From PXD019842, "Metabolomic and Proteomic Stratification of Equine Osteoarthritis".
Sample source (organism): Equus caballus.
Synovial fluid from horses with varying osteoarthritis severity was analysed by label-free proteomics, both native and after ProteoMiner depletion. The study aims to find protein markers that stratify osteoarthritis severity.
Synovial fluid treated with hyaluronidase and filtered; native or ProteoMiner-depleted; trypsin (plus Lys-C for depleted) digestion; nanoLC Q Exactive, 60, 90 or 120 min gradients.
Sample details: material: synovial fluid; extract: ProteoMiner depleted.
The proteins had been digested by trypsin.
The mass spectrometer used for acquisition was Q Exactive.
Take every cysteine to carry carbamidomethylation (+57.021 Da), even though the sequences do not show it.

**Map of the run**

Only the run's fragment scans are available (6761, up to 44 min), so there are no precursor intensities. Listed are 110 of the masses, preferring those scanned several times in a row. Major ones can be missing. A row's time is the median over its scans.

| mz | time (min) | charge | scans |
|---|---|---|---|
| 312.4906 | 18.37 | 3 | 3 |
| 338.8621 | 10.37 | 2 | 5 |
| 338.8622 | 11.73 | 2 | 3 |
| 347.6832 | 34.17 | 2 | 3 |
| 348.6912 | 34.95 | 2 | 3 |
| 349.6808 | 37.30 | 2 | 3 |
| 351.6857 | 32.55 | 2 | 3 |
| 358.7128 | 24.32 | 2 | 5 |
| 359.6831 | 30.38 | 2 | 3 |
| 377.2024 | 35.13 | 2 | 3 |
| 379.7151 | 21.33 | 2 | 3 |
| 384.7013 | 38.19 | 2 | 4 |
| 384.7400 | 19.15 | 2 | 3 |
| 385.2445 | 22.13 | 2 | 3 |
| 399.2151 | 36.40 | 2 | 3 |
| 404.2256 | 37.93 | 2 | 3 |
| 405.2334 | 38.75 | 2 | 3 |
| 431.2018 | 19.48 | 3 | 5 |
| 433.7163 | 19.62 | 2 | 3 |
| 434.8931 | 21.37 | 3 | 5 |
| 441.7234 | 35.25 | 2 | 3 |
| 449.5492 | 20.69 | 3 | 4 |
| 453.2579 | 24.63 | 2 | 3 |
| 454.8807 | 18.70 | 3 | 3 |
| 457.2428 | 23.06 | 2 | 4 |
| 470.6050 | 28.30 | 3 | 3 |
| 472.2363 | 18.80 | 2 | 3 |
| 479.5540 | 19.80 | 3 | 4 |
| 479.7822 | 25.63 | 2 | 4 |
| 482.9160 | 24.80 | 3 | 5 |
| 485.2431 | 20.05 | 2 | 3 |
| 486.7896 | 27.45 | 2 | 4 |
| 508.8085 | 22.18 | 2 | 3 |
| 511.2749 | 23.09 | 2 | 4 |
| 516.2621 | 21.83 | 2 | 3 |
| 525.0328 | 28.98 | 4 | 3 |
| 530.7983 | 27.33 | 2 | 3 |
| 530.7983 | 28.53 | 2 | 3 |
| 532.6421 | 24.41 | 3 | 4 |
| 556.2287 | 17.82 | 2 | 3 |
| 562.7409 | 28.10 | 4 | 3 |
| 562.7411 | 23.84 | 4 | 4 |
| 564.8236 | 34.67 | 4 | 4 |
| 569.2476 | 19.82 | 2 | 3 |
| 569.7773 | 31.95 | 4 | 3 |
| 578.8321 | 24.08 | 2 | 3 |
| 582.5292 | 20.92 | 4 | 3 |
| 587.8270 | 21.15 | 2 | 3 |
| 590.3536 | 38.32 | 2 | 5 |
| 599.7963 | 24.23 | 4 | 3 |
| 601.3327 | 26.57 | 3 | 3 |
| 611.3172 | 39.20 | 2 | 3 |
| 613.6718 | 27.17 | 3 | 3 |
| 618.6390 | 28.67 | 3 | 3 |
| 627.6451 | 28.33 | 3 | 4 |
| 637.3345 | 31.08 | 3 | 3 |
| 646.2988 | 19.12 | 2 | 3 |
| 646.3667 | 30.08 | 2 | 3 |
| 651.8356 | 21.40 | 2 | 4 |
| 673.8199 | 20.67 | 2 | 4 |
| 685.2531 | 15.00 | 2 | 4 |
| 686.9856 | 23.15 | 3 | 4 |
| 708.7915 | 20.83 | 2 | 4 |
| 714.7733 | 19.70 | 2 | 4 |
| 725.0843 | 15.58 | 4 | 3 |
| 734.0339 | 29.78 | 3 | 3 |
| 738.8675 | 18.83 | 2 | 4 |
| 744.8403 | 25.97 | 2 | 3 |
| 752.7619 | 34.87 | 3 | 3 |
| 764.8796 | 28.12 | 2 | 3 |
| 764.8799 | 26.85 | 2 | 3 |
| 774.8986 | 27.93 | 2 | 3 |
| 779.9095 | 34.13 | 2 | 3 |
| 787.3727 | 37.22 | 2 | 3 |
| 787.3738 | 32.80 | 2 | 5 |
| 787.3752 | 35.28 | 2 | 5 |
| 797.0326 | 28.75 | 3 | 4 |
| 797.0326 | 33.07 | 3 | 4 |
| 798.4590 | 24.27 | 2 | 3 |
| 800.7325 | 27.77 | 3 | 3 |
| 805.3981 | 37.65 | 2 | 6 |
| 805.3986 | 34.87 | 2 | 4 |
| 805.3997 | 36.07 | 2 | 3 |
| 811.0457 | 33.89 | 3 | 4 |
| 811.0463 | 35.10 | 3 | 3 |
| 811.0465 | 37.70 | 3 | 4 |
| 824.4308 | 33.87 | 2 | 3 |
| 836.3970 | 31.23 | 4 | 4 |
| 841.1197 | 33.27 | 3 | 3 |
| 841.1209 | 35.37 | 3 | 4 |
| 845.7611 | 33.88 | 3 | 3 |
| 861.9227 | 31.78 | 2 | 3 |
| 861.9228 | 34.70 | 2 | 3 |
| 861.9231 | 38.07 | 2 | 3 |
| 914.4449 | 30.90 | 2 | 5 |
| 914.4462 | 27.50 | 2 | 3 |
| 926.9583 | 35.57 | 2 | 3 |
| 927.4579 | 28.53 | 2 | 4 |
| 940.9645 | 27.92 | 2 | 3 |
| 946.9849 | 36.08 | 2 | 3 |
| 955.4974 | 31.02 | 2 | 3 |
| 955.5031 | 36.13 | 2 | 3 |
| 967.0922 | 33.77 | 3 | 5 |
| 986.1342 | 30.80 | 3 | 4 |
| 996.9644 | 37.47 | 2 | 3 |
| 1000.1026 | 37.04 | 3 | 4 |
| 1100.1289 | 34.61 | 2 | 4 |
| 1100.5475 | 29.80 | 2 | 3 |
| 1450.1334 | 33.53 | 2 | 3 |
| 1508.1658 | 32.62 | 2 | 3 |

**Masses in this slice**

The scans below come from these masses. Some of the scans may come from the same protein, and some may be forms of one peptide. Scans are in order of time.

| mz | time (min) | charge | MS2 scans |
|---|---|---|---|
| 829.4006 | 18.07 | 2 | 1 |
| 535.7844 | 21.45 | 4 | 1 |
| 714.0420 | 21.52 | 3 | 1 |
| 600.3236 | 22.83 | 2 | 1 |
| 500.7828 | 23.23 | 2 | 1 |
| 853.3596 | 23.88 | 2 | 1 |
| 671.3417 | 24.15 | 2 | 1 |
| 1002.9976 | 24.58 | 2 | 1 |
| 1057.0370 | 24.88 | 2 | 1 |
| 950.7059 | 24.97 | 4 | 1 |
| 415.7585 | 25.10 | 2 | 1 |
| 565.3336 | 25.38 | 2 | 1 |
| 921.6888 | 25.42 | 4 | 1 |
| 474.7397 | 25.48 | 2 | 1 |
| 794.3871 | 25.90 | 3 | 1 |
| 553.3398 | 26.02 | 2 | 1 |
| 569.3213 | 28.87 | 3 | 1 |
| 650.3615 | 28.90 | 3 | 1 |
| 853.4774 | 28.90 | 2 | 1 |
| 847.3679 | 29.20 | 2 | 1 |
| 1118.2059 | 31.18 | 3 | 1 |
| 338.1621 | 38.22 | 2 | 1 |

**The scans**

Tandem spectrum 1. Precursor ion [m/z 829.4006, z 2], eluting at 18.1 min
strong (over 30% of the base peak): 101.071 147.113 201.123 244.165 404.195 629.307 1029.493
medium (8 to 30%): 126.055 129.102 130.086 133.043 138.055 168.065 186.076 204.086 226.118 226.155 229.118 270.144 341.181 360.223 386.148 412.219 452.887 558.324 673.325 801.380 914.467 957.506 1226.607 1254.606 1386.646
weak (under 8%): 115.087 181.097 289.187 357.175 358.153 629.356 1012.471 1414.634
Peak labels:
- y1, 147.11
- y2, 244.17
- y3, 404.20
- y5, 629.31
- b2, 229.12
- b3, 357.18
- b8, 914.47
- b9, 1029.49
- b11, 1254.61
- b12, 1414.63
- y1-H2O, 129.10
- y1-NH3, 130.09
- y2-H2O, 226.16
- b9-NH3, 1012.47
- a2, 201.12
- a11, 1226.61
- a12, 1386.65
- internal PQ, 226.12
- internal PQC, 386.15
- immonium Q, 101.07
- immonium C(cam), 133.04
Best hit: DLQTAQRTDPQCPK
Reliability: 98%
Also possible: nothing close

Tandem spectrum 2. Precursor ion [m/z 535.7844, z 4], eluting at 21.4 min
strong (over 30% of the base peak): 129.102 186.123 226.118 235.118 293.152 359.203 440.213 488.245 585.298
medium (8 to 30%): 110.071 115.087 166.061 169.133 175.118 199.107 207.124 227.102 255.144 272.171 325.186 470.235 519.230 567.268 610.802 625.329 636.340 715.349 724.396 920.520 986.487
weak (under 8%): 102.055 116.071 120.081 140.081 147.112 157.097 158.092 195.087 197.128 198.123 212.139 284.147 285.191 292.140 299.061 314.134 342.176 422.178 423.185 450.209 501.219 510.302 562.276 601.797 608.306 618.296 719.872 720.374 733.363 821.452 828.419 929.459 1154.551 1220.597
Peak labels:
- y1, 175.12
- y2, 272.17
- y3, 359.20
- y4, 488.25
- y5, 585.30
- y5^2, 293.15
- y8, 828.42
- y9, 929.46
- y10, 986.49
- y11^2, 562.28
- y12, 1220.60
- y12^2, 610.80
- b2, 157.10
- b3, 285.19
- b5, 510.30
- b7, 724.40
- b8, 821.45
- b9, 920.52
- y1-NH3, 158.09
- y2-NH3, 255.14
- y3-NH3, 342.18
- y4-H2O, 470.24
- y5-H2O^2, 284.15
- y12-H2O^2, 601.80
- b15-H2O^2, 719.87
- a2, 129.10
- internal PV-CO, 169.13
- internal GK, 186.12
- internal HG, 195.09
- internal PV, 197.13
- internal PQ-CO, 198.12
- internal PE-CO, 199.11
- internal PH-CO, 207.12
- internal PQ, 226.12
- internal PE, 227.10
- internal PH, 235.12
- internal PHG, 292.14
- internal PES, 314.13
- internal PQV, 325.19
- internal PQVD, 440.21
- internal PHGTG, 450.21
- immonium E, 102.06
- immonium H, 110.07
- b15-H2O^2 isotope, 720.37
Best hit: VGKPQVDPVPHGTGSVPESPR
Reliability: 98%
Also possible: nothing close

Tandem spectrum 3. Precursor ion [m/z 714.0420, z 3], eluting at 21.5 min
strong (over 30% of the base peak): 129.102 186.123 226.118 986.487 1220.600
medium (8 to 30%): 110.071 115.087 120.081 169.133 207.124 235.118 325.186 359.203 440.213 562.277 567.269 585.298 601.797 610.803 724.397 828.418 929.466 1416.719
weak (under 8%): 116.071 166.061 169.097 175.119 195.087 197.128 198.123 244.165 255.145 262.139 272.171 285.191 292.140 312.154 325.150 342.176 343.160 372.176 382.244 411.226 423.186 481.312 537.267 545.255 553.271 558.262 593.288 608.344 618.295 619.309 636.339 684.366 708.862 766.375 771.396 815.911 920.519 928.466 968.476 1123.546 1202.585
The same neutral mass as scan 2, at another charge and at about the same time. Shared peaks include scan 2's y3, y5, y8, y9, y10, y11^2, y12 and y12^2.
Peak labels:
- y1, 175.12
- y2, 272.17
- y3, 359.20
- y5, 585.30
- y6, 684.37
- y7, 771.40
- y8, 828.42
- y9, 929.47
- y10, 986.49
- y11, 1123.55
- y11^2, 562.28
- y12, 1220.60
- y12^2, 610.80
- y14, 1416.72
- y14^2, 708.86
- y15^2, 766.38
- y16^2, 815.91
- y18^2, 928.47
- y18^3, 619.31
- b3, 285.19
- b4, 382.24
- b7, 724.40
- b8^2, 411.23
- b9, 920.52
- y2-NH3, 255.15
- y3-NH3, 342.18
- y10-H2O, 968.48
- y11-H2O^2, 553.27
- y12-H2O, 1202.59
- y12-H2O^2, 601.80
- a2, 129.10
- internal PV-CO, 169.13
- internal GK, 186.12
- internal HG, 195.09
- internal PV, 197.13
- internal PQ-CO, 198.12
- internal PH-CO, 207.12
- internal PQ, 226.12
- internal PH, 235.12
- internal PHG, 292.14
- internal VDP, 312.15
- internal PQV, 325.19
- internal QVD, 343.16
- internal PQVD, 440.21
- internal PQVDP, 537.27
- immonium H, 110.07
Best hit: VGKPQVDPVPHGTGSVPESPR
Reliability: 99%
Also possible: nothing close

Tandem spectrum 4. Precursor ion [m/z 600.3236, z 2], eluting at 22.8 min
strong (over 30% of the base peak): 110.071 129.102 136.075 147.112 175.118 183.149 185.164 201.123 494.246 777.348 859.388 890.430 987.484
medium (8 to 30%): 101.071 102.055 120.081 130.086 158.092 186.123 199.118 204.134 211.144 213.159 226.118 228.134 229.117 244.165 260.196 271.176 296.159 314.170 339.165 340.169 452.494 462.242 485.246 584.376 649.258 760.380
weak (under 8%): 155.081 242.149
Peak labels:
- y1, 147.11
- y2, 204.13
- y7, 777.35
- y8, 890.43
- y9, 987.48
- y9^2, 494.25
- b2, 213.16
- b7, 760.38
- y1-H2O, 129.10
- y1-NH3, 130.09
- y2-H2O, 186.12
- a2, 185.16
- internal PL-CO, 183.15
- internal PL, 211.14
- immonium H, 110.07
Best hit: LVPLAEDVHGK with a sodium ion in place of a proton (+21.982 Da) (unlocalised)
Reliability: 90%
Also possible: nothing close

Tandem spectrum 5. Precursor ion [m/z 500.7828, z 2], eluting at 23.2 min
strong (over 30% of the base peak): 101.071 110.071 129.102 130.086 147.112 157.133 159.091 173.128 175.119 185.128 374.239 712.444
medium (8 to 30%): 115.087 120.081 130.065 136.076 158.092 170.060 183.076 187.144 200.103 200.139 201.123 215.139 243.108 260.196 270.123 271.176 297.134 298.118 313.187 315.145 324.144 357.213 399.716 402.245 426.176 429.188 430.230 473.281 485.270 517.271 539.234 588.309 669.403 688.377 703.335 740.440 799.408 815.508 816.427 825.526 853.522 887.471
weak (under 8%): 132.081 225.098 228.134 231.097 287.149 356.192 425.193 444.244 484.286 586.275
Peak labels:
- y1, 147.11
- y2, 260.20
- y3, 374.24
- y5, 688.38
- y6, 816.43
- y7, 887.47
- y7^2, 444.24
- b2, 185.13
- b3, 313.19
- y1-H2O, 129.10
- y1-NH3, 130.09
- y3-NH3, 357.21
- y4-H2O, 484.29
- y4-NH3, 485.27
- y6-NH3, 799.41
- a2, 157.13
- internal QNL, 356.19
- internal WQN, 429.19
- immonium Q, 101.07
- immonium W, 159.09
Best hit: IAQWQNLK
Reliability: 99%
Also possible: nothing close

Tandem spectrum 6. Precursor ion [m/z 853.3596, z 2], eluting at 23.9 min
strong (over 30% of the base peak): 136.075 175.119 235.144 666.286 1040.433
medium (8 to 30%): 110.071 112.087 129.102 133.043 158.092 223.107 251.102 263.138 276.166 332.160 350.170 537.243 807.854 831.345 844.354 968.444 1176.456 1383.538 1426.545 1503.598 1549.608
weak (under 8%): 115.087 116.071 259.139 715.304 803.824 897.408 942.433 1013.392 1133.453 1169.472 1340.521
Peak labels:
- y1, 175.12
- y2, 276.17
- y4, 537.24
- y5, 666.29
- y12^2, 803.82
- b2, 263.14
- b3, 350.17
- b8, 1040.43
- b9, 1169.47
- y1-NH3, 158.09
- y2-NH3, 259.14
- y8-NH3, 1013.39
- y9-NH3, 1176.46
- y11-NH3, 1426.55
- b3-H2O, 332.16
- a2, 235.14
- precursor-H2O^2, 844.35
- internal YS-CO, 223.11
- internal YS, 251.10
- immonium R-NH3, 112.09
- immonium C(cam), 133.04
- immonium Y, 136.08
Best hit: VYSYYNLDETCTR with a sodium ion in place of a proton (+21.982 Da) (unlocalised)
Reliability: 90%
Also possible: nothing close

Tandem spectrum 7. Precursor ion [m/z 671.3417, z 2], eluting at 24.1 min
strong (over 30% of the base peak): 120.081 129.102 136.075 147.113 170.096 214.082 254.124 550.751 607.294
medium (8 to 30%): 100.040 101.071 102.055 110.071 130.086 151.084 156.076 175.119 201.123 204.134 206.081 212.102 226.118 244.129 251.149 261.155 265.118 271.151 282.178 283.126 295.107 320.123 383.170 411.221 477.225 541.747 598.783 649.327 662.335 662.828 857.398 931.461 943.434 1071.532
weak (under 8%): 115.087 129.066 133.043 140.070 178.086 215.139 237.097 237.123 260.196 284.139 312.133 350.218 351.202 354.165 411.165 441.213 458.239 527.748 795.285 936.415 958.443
Peak labels:
- y1, 147.11
- y2, 260.20
- y3, 411.22
- y7, 857.40
- y8, 958.44
- y9, 1071.53
- b2, 271.15
- b8, 931.46
- b9^2, 541.75
- y1-H2O, 129.10
- y1-NH3, 130.09
- b2-NH3, 254.12
- precursor-H2O^2, 662.34
- precursor-NH3^2, 662.83
- immonium Y, 136.08
Best hit: NRLTPYADELK and a sodium ion in place of a proton (+21.982 Da), position not fixed by the fragments
Reliability: 90%
Also possible: nothing close

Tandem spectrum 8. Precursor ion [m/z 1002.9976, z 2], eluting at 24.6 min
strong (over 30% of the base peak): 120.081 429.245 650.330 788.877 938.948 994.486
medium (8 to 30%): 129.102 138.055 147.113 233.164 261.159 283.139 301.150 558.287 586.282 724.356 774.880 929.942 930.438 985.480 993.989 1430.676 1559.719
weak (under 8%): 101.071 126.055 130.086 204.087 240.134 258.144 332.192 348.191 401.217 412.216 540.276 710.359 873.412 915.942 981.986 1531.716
Peak labels:
- y1, 147.11
- y3, 332.19
- y4, 429.25
- y5, 558.29
- y7, 873.41
- y10^2, 650.33
- b2, 261.16
- b3, 348.19
- b12^2, 724.36
- b13^2, 788.88
- b16^2, 929.94
- y1-H2O, 129.10
- y1-NH3, 130.09
- y2-NH3, 258.14
- y4-NH3, 412.22
- y5-H2O, 540.28
- b4-H2O, 401.22
- b12-NH3, 1430.68
- b13-NH3, 1559.72
- a2, 233.16
- precursor-H2O^2, 993.99
- precursor-NH3^2, 994.49
- internal PGQ, 283.14
- immonium Q, 101.07
- immonium F, 120.08
- b16^2 isotope, 930.44
Best hit: FLSAATDRNRWEEPGQK
Reliability: 99%
Also possible: nothing close

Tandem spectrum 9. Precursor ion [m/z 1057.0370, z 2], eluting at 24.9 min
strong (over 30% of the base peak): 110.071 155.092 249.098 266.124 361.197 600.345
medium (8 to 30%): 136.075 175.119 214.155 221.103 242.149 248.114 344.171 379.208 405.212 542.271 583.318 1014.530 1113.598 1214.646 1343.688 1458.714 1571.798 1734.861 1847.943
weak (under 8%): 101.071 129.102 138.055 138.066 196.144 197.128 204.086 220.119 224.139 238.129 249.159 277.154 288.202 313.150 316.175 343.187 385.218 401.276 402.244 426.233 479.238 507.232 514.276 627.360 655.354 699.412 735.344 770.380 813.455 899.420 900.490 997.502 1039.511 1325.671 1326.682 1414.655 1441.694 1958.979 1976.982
Peak labels:
- y1, 175.12
- y2, 288.20
- y3, 402.24
- y5, 600.35
- y6, 699.41
- y7, 813.46
- y8, 900.49
- y9, 1014.53
- y10, 1113.60
- y11, 1214.65
- y12, 1343.69
- y13, 1458.71
- y14, 1571.80
- y15, 1734.86
- y16, 1847.94
- b2, 266.12
- b3, 379.21
- b4, 542.27
- b5, 655.35
- b6, 770.38
- b7, 899.42
- b12, 1414.66
- y3-NH3, 385.22
- y5-NH3, 583.32
- y9-NH3, 997.50
- y12-H2O, 1325.67
- y13-NH3, 1441.69
- y17-NH3, 1958.98
- b2-H2O, 248.11
- b2-NH3, 249.10
- b3-H2O, 361.20
- a2, 238.13
- a4, 514.28
- a5, 627.36
- internal VP, 197.13
- internal QL-CO, 214.16
- internal QL, 242.15
- internal LY-CO, 249.16
- internal LY, 277.15
- internal PTN, 313.15
- internal QLY, 405.21
- internal PTNI, 426.23
- immonium Q, 101.07
- immonium H, 110.07
- immonium Y, 136.08
- y12-H2O isotope, 1326.68
Best hit: HQLYIDETVNSNVPTNIR
Reliability: 99%
Also possible: nothing close

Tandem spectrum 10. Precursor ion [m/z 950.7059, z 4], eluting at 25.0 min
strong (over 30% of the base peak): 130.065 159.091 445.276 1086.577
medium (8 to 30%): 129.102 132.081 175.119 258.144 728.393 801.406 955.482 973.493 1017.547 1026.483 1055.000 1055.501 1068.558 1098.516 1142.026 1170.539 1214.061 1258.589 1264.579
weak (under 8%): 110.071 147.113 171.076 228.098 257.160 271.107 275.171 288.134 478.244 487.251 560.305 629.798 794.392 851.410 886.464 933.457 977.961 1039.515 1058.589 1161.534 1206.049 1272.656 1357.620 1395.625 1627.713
Peak labels:
- y1, 147.11
- y2, 275.17
- y4, 445.28
- y5, 560.31
- y8, 801.41
- y12, 1161.53
- y13, 1258.59
- y13^2, 629.80
- y20^2, 977.96
- y21^2, 1026.48
- y22^2, 1055.00
- y23^2, 1098.52
- y24^2, 1142.03
- y25^2, 1170.54
- y26^2, 1214.06
- y27^2, 1264.58
- y28^2, 1357.62
- b8, 728.39
- b10, 886.46
- b11, 973.49
- b11^2, 487.25
- b12, 1086.58
- b13, 1272.66
- y1-H2O, 129.10
- y2-H2O, 257.16
- y2-NH3, 258.14
- b11-H2O, 955.48
- b11-H2O^2, 478.24
- b12-H2O, 1068.56
- b17-NH3^2, 794.39
- a12, 1058.59
- internal WT, 288.13
- immonium H, 110.07
- immonium W, 159.09
- y22^2 isotope, 1055.50
Best hit: KPGSSGTLSASIWTSGSSGPGSASTRHPGSSEPGSDGLQK
Reliability: 99%
Also possible: nothing close

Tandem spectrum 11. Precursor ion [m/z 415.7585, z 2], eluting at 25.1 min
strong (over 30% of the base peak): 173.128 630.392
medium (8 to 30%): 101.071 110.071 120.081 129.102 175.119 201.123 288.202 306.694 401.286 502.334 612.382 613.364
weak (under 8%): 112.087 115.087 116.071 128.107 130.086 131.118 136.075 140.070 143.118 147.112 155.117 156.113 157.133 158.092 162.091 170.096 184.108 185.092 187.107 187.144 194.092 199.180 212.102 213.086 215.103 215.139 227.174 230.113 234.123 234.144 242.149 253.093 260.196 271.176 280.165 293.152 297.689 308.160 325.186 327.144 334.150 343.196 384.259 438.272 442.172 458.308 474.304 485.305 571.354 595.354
Peak labels:
- y1, 175.12
- y2, 288.20
- y3, 401.29
- y4, 502.33
- y5, 630.39
- b2, 201.12
- y1-NH3, 158.09
- y2-NH3, 271.18
- y3-NH3, 384.26
- y4-NH3, 485.31
- y5-H2O, 612.38
- y5-NH3, 613.36
- y5-H2O^2, 306.69
- a2, 173.13
- internal TL-CO, 187.14
- internal LL-CO, 199.18
- internal QT-H2O, 212.10
- internal TL, 215.14
- internal LL, 227.17
- internal QT, 230.11
- internal LQ, 242.15
- internal LQT-H2O, 325.19
- internal LQT, 343.20
- immonium Q, 101.07
- immonium R-NH3, 112.09
Best hit: SLQTLLR
Reliability: 99%
Also possible: nothing close

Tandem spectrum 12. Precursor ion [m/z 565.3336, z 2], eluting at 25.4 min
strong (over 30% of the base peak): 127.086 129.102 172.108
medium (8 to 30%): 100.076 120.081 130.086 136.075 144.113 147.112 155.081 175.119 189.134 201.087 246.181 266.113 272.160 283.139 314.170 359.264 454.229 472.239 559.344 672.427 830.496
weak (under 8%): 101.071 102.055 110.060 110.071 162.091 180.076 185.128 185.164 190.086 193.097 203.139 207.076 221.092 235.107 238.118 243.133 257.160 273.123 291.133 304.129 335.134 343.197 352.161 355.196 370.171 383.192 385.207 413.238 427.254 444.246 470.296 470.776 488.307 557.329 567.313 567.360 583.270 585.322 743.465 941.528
Peak labels: nothing assigned
Best hit: none found

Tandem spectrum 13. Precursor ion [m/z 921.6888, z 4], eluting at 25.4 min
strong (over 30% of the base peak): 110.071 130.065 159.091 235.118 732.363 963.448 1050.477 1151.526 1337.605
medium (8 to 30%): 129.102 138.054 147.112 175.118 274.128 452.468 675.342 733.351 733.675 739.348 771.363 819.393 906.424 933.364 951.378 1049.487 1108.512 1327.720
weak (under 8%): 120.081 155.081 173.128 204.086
Peak labels:
- y1, 175.12
- y7, 675.34
- y8, 732.36
- y9, 819.39
- y10, 906.42
- y11, 963.45
- y12, 1050.48
- y13, 1151.53
- y14, 1337.61
- b2, 235.12
- b10, 951.38
- b3-H2O, 274.13
- b10-H2O, 933.36
- b24-H2O^2, 1108.51
- internal PG, 155.08
- immonium H, 110.07
- immonium W, 159.09
Best hit: HPGSSEPGSDGPRKPGSSGTLSASIWTSGSSGPGSASTR
Reliability: 90%
Also possible: nothing close

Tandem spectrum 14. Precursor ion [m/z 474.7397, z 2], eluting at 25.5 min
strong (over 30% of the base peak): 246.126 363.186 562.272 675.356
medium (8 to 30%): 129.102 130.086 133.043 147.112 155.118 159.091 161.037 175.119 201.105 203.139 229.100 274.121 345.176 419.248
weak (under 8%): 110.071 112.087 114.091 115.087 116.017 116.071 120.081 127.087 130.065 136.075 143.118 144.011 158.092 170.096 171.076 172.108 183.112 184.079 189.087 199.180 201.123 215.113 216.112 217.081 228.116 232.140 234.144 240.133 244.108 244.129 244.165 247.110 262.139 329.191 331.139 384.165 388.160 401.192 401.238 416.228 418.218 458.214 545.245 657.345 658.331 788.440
Peak labels:
- y1, 175.12
- y2, 232.14
- y3, 418.22
- y5, 562.27
- y6, 675.36
- y7, 788.44
- b2, 274.12
- y1-NH3, 158.09
- y2-NH3, 215.11
- y3-NH3, 401.19
- y4-NH3, 458.21
- y5-NH3, 545.25
- y6-H2O, 657.35
- y6-NH3, 658.33
- a1, 133.04
- a2, 246.13
- internal IS-H2O, 183.11
- internal IS, 201.12
- internal GW-CO, 216.11
- internal GW, 244.11
- internal SGW, 331.14
- internal SGWG, 388.16
- immonium R-NH3, 112.09
- immonium W, 159.09
Best hit: CIISGWGR
Reliability: 99%
Also possible: nothing close

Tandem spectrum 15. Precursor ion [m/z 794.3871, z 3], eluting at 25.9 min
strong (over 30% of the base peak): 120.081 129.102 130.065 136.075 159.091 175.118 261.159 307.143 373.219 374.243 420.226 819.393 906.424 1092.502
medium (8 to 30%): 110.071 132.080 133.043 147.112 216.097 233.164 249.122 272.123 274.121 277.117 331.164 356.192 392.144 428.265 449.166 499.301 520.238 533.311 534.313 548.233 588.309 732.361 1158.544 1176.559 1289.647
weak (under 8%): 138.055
Peak labels:
- y1, 175.12
- y3, 373.22
- y5, 588.31
- y7, 732.36
- y8, 819.39
- y9, 906.42
- y10, 1092.50
- b3, 428.27
- b4, 499.30
- b13, 1176.56
- b14, 1289.65
- y3-NH3, 356.19
- b13-H2O, 1158.54
- internal SQ, 216.10
- immonium W, 159.09
Best hit: KWIAGSSGTGSGSIWSSGSSQPTR
Reliability: 90%
Also possible: nothing close

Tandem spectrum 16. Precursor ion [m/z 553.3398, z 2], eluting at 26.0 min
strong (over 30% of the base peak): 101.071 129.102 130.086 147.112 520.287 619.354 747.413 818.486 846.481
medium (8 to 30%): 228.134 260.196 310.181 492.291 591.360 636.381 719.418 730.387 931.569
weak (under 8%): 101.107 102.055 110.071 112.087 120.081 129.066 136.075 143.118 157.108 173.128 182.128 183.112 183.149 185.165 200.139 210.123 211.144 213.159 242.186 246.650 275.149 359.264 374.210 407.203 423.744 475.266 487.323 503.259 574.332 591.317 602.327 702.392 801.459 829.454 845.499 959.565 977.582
Peak labels:
- y1, 147.11
- y2, 260.20
- y3, 359.26
- y4, 487.32
- b3, 407.20
- b4, 520.29
- b5, 619.35
- b5^2, 310.18
- b6, 747.41
- b6^2, 374.21
- b7, 846.48
- b7^2, 423.74
- b8, 959.57
- y1-H2O, 129.10
- y1-NH3, 130.09
- y2-H2O, 242.19
- b4-NH3, 503.26
- b5-NH3, 602.33
- b6-NH3, 730.39
- b7-NH3, 829.45
- a4, 492.29
- a5, 591.36
- a6, 719.42
- a7, 818.49
- a8, 931.57
- internal LV-CO, 185.17
- internal VQ-CO, 200.14
- internal LV, 213.16
- internal VQ, 228.13
- immonium Q, 101.07
- immonium K, 101.11
- immonium R-NH3, 112.09
- immonium Y, 136.08
Best hit: RYSLVQVIK
Reliability: 99%
Also possible: nothing close

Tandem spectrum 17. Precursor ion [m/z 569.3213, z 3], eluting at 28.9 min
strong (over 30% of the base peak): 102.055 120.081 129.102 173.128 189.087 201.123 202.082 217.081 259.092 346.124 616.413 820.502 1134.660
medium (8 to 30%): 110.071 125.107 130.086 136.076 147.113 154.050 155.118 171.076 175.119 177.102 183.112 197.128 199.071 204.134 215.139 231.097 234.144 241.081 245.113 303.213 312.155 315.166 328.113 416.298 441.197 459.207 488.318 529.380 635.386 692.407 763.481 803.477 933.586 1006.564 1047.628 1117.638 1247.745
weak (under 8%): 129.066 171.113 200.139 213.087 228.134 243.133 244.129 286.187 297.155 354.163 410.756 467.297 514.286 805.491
Peak labels:
- y1, 147.11
- y2, 303.21
- y3, 416.30
- y4, 529.38
- y5, 616.41
- y6, 763.48
- y7, 820.50
- y7^2, 410.76
- y8, 933.59
- y8^2, 467.30
- y9, 1047.63
- y10, 1134.66
- y11, 1247.75
- b2, 201.12
- b4, 459.21
- y1-H2O, 129.10
- y1-NH3, 130.09
- y2-NH3, 286.19
- y3-NH3^2, 200.14
- y7-NH3, 803.48
- y10-NH3, 1117.64
- b2-H2O, 183.11
- b3-H2O, 312.16
- b4-H2O, 441.20
- a2, 173.13
- internal LG, 171.11
- internal SE-CO, 189.09
- internal SE-H2O, 199.07
- internal SN, 202.08
- internal EI-CO, 215.14
- internal SE, 217.08
- internal NL, 228.13
- internal EE-CO, 231.10
- internal EE-H2O, 241.08
- internal EI, 243.13
- internal EE, 259.09
- internal ISN-H2O, 297.16
- internal ISN, 315.17
- internal SEE-H2O, 328.11
- internal SEE, 346.12
- immonium E, 102.06
- immonium F, 120.08
Best hit: LSEEISNLGFSLLRK
Reliability: 99%
Also possible: nothing close

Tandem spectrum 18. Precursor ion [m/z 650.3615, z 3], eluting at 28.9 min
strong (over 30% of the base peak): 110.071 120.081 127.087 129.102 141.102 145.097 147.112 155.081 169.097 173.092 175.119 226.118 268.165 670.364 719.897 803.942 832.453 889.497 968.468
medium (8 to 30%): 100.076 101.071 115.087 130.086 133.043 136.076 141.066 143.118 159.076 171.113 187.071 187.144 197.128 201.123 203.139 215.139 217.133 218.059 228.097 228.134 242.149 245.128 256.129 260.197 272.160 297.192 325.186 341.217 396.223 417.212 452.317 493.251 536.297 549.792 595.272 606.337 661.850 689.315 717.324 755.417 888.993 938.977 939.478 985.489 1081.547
Peak labels:
- y1, 175.12
- y7, 985.49
- y7^2, 493.25
- y8^2, 549.79
- y9^2, 606.34
- y10^2, 670.36
- y11^2, 719.90
- y12^2, 755.42
- y13^2, 803.94
- y14^2, 832.45
- y15^2, 888.99
- b2, 173.09
- y7-NH3, 968.47
- y8-NH3, 1081.55
- y10-NH3^2, 661.85
- b2-H2O, 155.08
- b3-H2O, 268.17
- b4-H2O, 325.19
- a2, 145.10
- internal PA-CO, 141.10
- internal LG-CO, 143.12
- internal PA, 169.10
- internal LG, 171.11
- internal TL-CO, 187.14
- internal TL-H2O, 197.13
- internal TL, 215.14
- internal GPA, 226.12
- internal VQ, 228.13
- internal QL, 242.15
- internal TLG, 272.16
- internal VQL, 341.22
- internal PAVQ, 396.22
- immonium Q, 101.07
- y15^2 isotope, 889.50
Best hit: ATLGPAVQLLPWQRQDR
Reliability: 99%
Also possible: nothing close

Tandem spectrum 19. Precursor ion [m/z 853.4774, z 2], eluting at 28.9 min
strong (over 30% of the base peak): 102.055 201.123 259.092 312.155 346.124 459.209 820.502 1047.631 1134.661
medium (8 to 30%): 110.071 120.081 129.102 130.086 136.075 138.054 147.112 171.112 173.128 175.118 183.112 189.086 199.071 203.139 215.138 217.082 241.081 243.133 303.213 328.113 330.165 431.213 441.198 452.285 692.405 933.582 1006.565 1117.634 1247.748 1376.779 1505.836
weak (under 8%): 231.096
Same neutral mass as scan 17, at another charge and at about the same time. Recurring here: that scan's b4, y1, y2, y7, y8, y9, y10 and y11.
Peak labels:
- y1, 147.11
- y2, 303.21
- y7, 820.50
- y8, 933.58
- y9, 1047.63
- y10, 1134.66
- y11, 1247.75
- y12, 1376.78
- y13, 1505.84
- b2, 201.12
- b3, 330.17
- b4, 459.21
- y1-H2O, 129.10
- y1-NH3, 130.09
- y10-NH3, 1117.63
- b2-H2O, 183.11
- b3-H2O, 312.16
- b4-H2O, 441.20
- a2, 173.13
- a4, 431.21
- internal LG, 171.11
- internal SE-CO, 189.09
- internal SE-H2O, 199.07
- internal EI-CO, 215.14
- internal SE, 217.08
- internal EE-CO, 231.10
- internal EE-H2O, 241.08
- internal EI, 243.13
- internal EE, 259.09
- internal SEE-H2O, 328.11
- internal SEE, 346.12
- immonium E, 102.06
- immonium F, 120.08
Best hit: LSEEISNLGFSLLRK
Reliability: 99%
Also possible: nothing close

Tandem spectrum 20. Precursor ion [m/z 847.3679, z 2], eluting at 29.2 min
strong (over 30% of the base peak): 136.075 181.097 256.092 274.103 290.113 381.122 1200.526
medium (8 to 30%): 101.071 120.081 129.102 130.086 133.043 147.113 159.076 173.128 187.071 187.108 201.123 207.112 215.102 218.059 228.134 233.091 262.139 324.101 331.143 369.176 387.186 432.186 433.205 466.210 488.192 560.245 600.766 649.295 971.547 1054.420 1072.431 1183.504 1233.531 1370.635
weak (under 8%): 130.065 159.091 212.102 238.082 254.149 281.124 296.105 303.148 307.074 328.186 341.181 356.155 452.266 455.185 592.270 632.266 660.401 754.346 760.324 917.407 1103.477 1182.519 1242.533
Peak labels:
- y1, 147.11
- y4, 455.19
- y6, 754.35
- y7, 917.41
- y9, 1103.48
- y10, 1200.53
- y10^2, 600.77
- y12, 1370.64
- b2, 324.10
- b3, 381.12
- y1-H2O, 129.10
- y1-NH3, 130.09
- y10-H2O, 1182.52
- y10-NH3, 1183.50
- a2, 296.11
- internal CGL, 331.14
- immonium C(cam), 133.04
- immonium Y, 136.08
- immonium W, 159.09
Best hit: YCGLPGEYWLGNDK with a sodium ion in place of a proton (+21.982 Da) (unlocalised)
Reliability: 90%
Also possible: nothing close

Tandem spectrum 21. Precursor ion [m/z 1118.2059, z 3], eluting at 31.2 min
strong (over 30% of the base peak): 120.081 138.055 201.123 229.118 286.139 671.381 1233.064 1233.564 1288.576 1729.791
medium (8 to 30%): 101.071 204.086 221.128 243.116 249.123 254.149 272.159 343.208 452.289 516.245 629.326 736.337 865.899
Peak labels:
- y3, 343.21
- y6, 671.38
- y16, 1729.79
- y23^2, 1233.06
- b2, 229.12
- b3, 286.14
- y24-NH3^2, 1288.58
- b6-H2O, 629.33
- a2, 201.12
- internal TF-CO, 221.13
- internal TF, 249.12
- internal GLT-H2O, 254.15
- internal GLT, 272.16
- immonium Q, 101.07
- immonium F, 120.08
- y23^2 isotope, 1233.56
Best hit: DLGLTFLQGPQTQSHPGLGSEGCWDQLSAPR
Reliability: 60%
Also possible: nothing close

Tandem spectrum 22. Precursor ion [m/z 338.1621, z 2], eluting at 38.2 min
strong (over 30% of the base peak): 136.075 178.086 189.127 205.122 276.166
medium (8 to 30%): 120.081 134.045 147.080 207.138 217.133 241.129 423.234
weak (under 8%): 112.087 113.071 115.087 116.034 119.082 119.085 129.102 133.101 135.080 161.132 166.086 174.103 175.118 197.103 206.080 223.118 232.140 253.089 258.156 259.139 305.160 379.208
Peak labels: nothing assigned
Best hit: no confident match

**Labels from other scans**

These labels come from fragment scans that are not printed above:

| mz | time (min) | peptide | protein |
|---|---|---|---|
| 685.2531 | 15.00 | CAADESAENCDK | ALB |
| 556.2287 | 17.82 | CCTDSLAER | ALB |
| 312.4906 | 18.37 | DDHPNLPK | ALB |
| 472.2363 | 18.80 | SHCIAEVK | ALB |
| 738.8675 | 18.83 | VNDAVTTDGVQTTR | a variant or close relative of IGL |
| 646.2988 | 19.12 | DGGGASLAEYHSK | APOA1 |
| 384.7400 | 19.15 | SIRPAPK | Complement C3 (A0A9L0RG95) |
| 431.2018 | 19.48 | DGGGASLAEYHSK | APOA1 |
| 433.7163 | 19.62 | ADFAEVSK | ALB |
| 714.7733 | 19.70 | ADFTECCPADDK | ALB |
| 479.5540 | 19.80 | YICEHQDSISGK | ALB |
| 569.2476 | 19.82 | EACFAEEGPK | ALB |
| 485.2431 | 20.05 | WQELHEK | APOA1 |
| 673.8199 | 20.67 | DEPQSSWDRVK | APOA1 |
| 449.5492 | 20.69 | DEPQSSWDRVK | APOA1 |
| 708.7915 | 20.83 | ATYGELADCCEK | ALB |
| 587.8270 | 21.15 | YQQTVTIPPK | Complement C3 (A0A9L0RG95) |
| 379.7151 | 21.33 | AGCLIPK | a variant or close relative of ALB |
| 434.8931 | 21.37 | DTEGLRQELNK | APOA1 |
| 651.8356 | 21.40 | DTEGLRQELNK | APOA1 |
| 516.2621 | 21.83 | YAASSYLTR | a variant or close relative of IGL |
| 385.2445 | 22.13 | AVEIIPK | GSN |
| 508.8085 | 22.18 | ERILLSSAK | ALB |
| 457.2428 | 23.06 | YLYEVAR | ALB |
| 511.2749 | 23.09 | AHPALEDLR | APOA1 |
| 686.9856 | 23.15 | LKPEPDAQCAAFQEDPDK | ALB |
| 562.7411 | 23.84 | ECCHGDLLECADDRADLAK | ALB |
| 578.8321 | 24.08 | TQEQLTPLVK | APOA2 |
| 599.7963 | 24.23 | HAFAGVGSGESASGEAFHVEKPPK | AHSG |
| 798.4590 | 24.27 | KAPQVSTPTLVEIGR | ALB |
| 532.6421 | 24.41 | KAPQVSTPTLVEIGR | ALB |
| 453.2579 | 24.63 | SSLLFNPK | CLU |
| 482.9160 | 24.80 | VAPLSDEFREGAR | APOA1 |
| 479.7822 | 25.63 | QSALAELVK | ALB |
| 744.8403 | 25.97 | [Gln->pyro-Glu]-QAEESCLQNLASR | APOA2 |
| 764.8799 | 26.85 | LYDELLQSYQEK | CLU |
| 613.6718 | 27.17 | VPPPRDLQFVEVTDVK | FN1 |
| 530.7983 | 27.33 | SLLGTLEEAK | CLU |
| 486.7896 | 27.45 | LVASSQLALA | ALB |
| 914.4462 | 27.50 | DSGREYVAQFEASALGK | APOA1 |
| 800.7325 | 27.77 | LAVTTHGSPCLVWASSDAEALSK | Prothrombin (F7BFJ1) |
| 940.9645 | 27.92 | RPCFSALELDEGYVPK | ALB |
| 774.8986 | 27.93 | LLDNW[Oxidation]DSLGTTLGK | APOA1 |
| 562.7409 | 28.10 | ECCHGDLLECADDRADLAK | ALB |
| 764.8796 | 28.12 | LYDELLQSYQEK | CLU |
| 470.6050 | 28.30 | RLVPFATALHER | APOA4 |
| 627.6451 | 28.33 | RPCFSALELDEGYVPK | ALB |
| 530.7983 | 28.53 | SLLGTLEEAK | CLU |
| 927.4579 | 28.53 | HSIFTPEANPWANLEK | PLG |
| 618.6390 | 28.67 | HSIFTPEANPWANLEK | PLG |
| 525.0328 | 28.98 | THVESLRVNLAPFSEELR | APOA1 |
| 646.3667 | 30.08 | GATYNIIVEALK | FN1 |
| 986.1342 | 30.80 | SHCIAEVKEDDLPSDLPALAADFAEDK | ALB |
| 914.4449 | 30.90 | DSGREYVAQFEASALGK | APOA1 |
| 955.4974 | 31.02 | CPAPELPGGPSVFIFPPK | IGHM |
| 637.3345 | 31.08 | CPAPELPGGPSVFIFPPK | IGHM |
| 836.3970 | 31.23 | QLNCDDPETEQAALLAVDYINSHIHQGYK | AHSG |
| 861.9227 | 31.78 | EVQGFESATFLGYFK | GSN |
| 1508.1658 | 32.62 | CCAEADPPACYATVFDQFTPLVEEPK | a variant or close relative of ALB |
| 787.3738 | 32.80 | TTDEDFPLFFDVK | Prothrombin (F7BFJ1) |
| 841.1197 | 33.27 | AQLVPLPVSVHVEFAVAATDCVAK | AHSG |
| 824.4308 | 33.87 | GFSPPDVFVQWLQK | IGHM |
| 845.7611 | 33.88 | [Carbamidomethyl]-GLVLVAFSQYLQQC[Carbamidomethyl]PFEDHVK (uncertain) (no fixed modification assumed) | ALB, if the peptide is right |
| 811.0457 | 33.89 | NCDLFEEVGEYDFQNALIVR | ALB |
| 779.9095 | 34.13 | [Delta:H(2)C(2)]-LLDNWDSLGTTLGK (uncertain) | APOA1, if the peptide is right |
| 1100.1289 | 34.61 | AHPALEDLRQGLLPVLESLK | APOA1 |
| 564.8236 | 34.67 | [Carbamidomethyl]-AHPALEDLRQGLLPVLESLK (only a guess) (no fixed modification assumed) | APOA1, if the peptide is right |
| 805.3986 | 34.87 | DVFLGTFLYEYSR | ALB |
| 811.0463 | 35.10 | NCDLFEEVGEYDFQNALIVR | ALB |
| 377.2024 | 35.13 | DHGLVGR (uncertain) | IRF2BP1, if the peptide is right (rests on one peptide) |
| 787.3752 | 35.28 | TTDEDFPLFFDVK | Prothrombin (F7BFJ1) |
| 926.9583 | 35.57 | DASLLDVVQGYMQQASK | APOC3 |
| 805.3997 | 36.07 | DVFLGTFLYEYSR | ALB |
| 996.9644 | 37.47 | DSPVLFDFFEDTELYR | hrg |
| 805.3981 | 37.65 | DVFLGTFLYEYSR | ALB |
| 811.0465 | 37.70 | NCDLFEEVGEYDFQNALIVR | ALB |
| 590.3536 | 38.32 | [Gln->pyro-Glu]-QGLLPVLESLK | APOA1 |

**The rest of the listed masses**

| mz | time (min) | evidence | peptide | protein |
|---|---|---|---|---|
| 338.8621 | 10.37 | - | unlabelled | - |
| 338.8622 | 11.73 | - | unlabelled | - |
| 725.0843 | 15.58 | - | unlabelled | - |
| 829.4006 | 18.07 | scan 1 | DLQTAQRTDPQCPK | a variant or close relative of Complement C3 (A0A9L0RG95) |
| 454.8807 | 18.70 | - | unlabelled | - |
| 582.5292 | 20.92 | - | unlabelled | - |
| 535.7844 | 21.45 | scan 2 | VGKPQVDPVPHGTGSVPESPR | FGA |
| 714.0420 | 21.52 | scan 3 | VGKPQVDPVPHGTGSVPESPR | FGA |
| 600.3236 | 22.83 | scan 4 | LVPLAEDVHGK + a sodium ion in place of a proton (+21.982 Da) (site open) | APOA4 |
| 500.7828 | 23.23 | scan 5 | IAQWQNLK | A2M |
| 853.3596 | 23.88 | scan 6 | VYSYYNLDETCTR + a sodium ion in place of a proton (+21.982 Da) (site open) | Complement C3 (A0A9L0RG95) |
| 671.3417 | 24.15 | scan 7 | NRLTPYADELK with a sodium ion in place of a proton (+21.982 Da); the site is not settled | APOA4 |
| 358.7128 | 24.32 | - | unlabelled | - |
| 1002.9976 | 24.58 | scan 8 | FLSAATDRNRWEEPGQK | Complement C3 (A0A9L0RG95) |
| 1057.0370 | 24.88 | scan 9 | HQLYIDETVNSNVPTNIR | FGB |
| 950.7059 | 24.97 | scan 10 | KPGSSGTLSASIWTSGSSGPGSASTRHPGSSEPGSDGLQK | FGA |
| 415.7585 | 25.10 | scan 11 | SLQTLLR | HABP2 |
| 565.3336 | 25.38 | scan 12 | unlabelled | - |
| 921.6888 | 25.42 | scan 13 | HPGSSEPGSDGPRKPGSSGTLSASIWTSGSSGPGSASTR | FGA |
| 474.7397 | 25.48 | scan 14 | CIISGWGR | CFI |
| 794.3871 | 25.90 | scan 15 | KWIAGSSGTGSGSIWSSGSSQPTR | FGA |
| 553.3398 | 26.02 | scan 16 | RYSLVQVIK | FETUB |
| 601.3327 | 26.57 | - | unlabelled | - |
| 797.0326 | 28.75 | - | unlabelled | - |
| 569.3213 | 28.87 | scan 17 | LSEEISNLGFSLLRK | SERPINA10 |
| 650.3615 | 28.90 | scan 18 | ATLGPAVQLLPWQRQDR | Complement factor D (A0A3Q2LBP6) |
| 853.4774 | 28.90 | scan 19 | LSEEISNLGFSLLRK | SERPINA10 |
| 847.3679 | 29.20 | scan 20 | YCGLPGEYWLGNDK, carrying a sodium ion in place of a proton (+21.982 Da) at an undetermined site | FGB |
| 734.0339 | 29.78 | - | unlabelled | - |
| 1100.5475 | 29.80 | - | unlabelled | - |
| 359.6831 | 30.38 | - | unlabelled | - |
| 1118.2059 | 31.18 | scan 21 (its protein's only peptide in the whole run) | DLGLTFLQGPQTQSHPGLGSEGCWDQLSAPR (uncertain) | Peptidoglycan recognition protein 2 (A0A3Q2HAH3), if the peptide is right (rests on one peptide) |
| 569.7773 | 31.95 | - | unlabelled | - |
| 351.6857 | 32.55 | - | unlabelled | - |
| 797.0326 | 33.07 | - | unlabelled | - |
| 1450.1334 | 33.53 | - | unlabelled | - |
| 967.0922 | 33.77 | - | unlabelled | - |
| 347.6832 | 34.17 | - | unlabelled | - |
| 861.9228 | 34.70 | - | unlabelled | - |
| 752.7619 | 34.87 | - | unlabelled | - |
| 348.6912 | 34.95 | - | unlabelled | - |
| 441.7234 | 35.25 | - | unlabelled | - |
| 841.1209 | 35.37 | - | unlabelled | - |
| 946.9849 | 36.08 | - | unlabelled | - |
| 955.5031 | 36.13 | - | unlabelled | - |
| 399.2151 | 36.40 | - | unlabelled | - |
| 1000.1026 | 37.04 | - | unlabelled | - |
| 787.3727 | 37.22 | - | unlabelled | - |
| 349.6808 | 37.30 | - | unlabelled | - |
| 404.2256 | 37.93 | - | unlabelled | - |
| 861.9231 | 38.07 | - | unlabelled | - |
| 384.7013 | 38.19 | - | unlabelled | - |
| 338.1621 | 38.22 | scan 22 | unlabelled | - |
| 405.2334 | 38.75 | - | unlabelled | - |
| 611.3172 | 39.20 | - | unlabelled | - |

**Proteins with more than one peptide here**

- Scans 1, 6 and 8: 3 peptides of Complement C3 (C3, A0A9L0RG95) or of its close relatives.
- Scans 2, 3, 10, 13 and 15: 4 peptides of Fibrinogen alpha chain (FGA, A0A3Q2HTG2). These scans cover residues 264-284, 412-464 and 475-498 of its 733 residues.
- Scans 4 and 7: 2 peptides of Apolipoprotein A-IV (APOA4, A0A5F5PEE6). These scans cover residues 199-209 and 267-277 of its 381 residues.
- Scans 9 and 20: 2 peptides of Fibrinogen beta chain (FGB, F6PH38). These scans cover residues 183-200 and 319-332 of its 495 residues.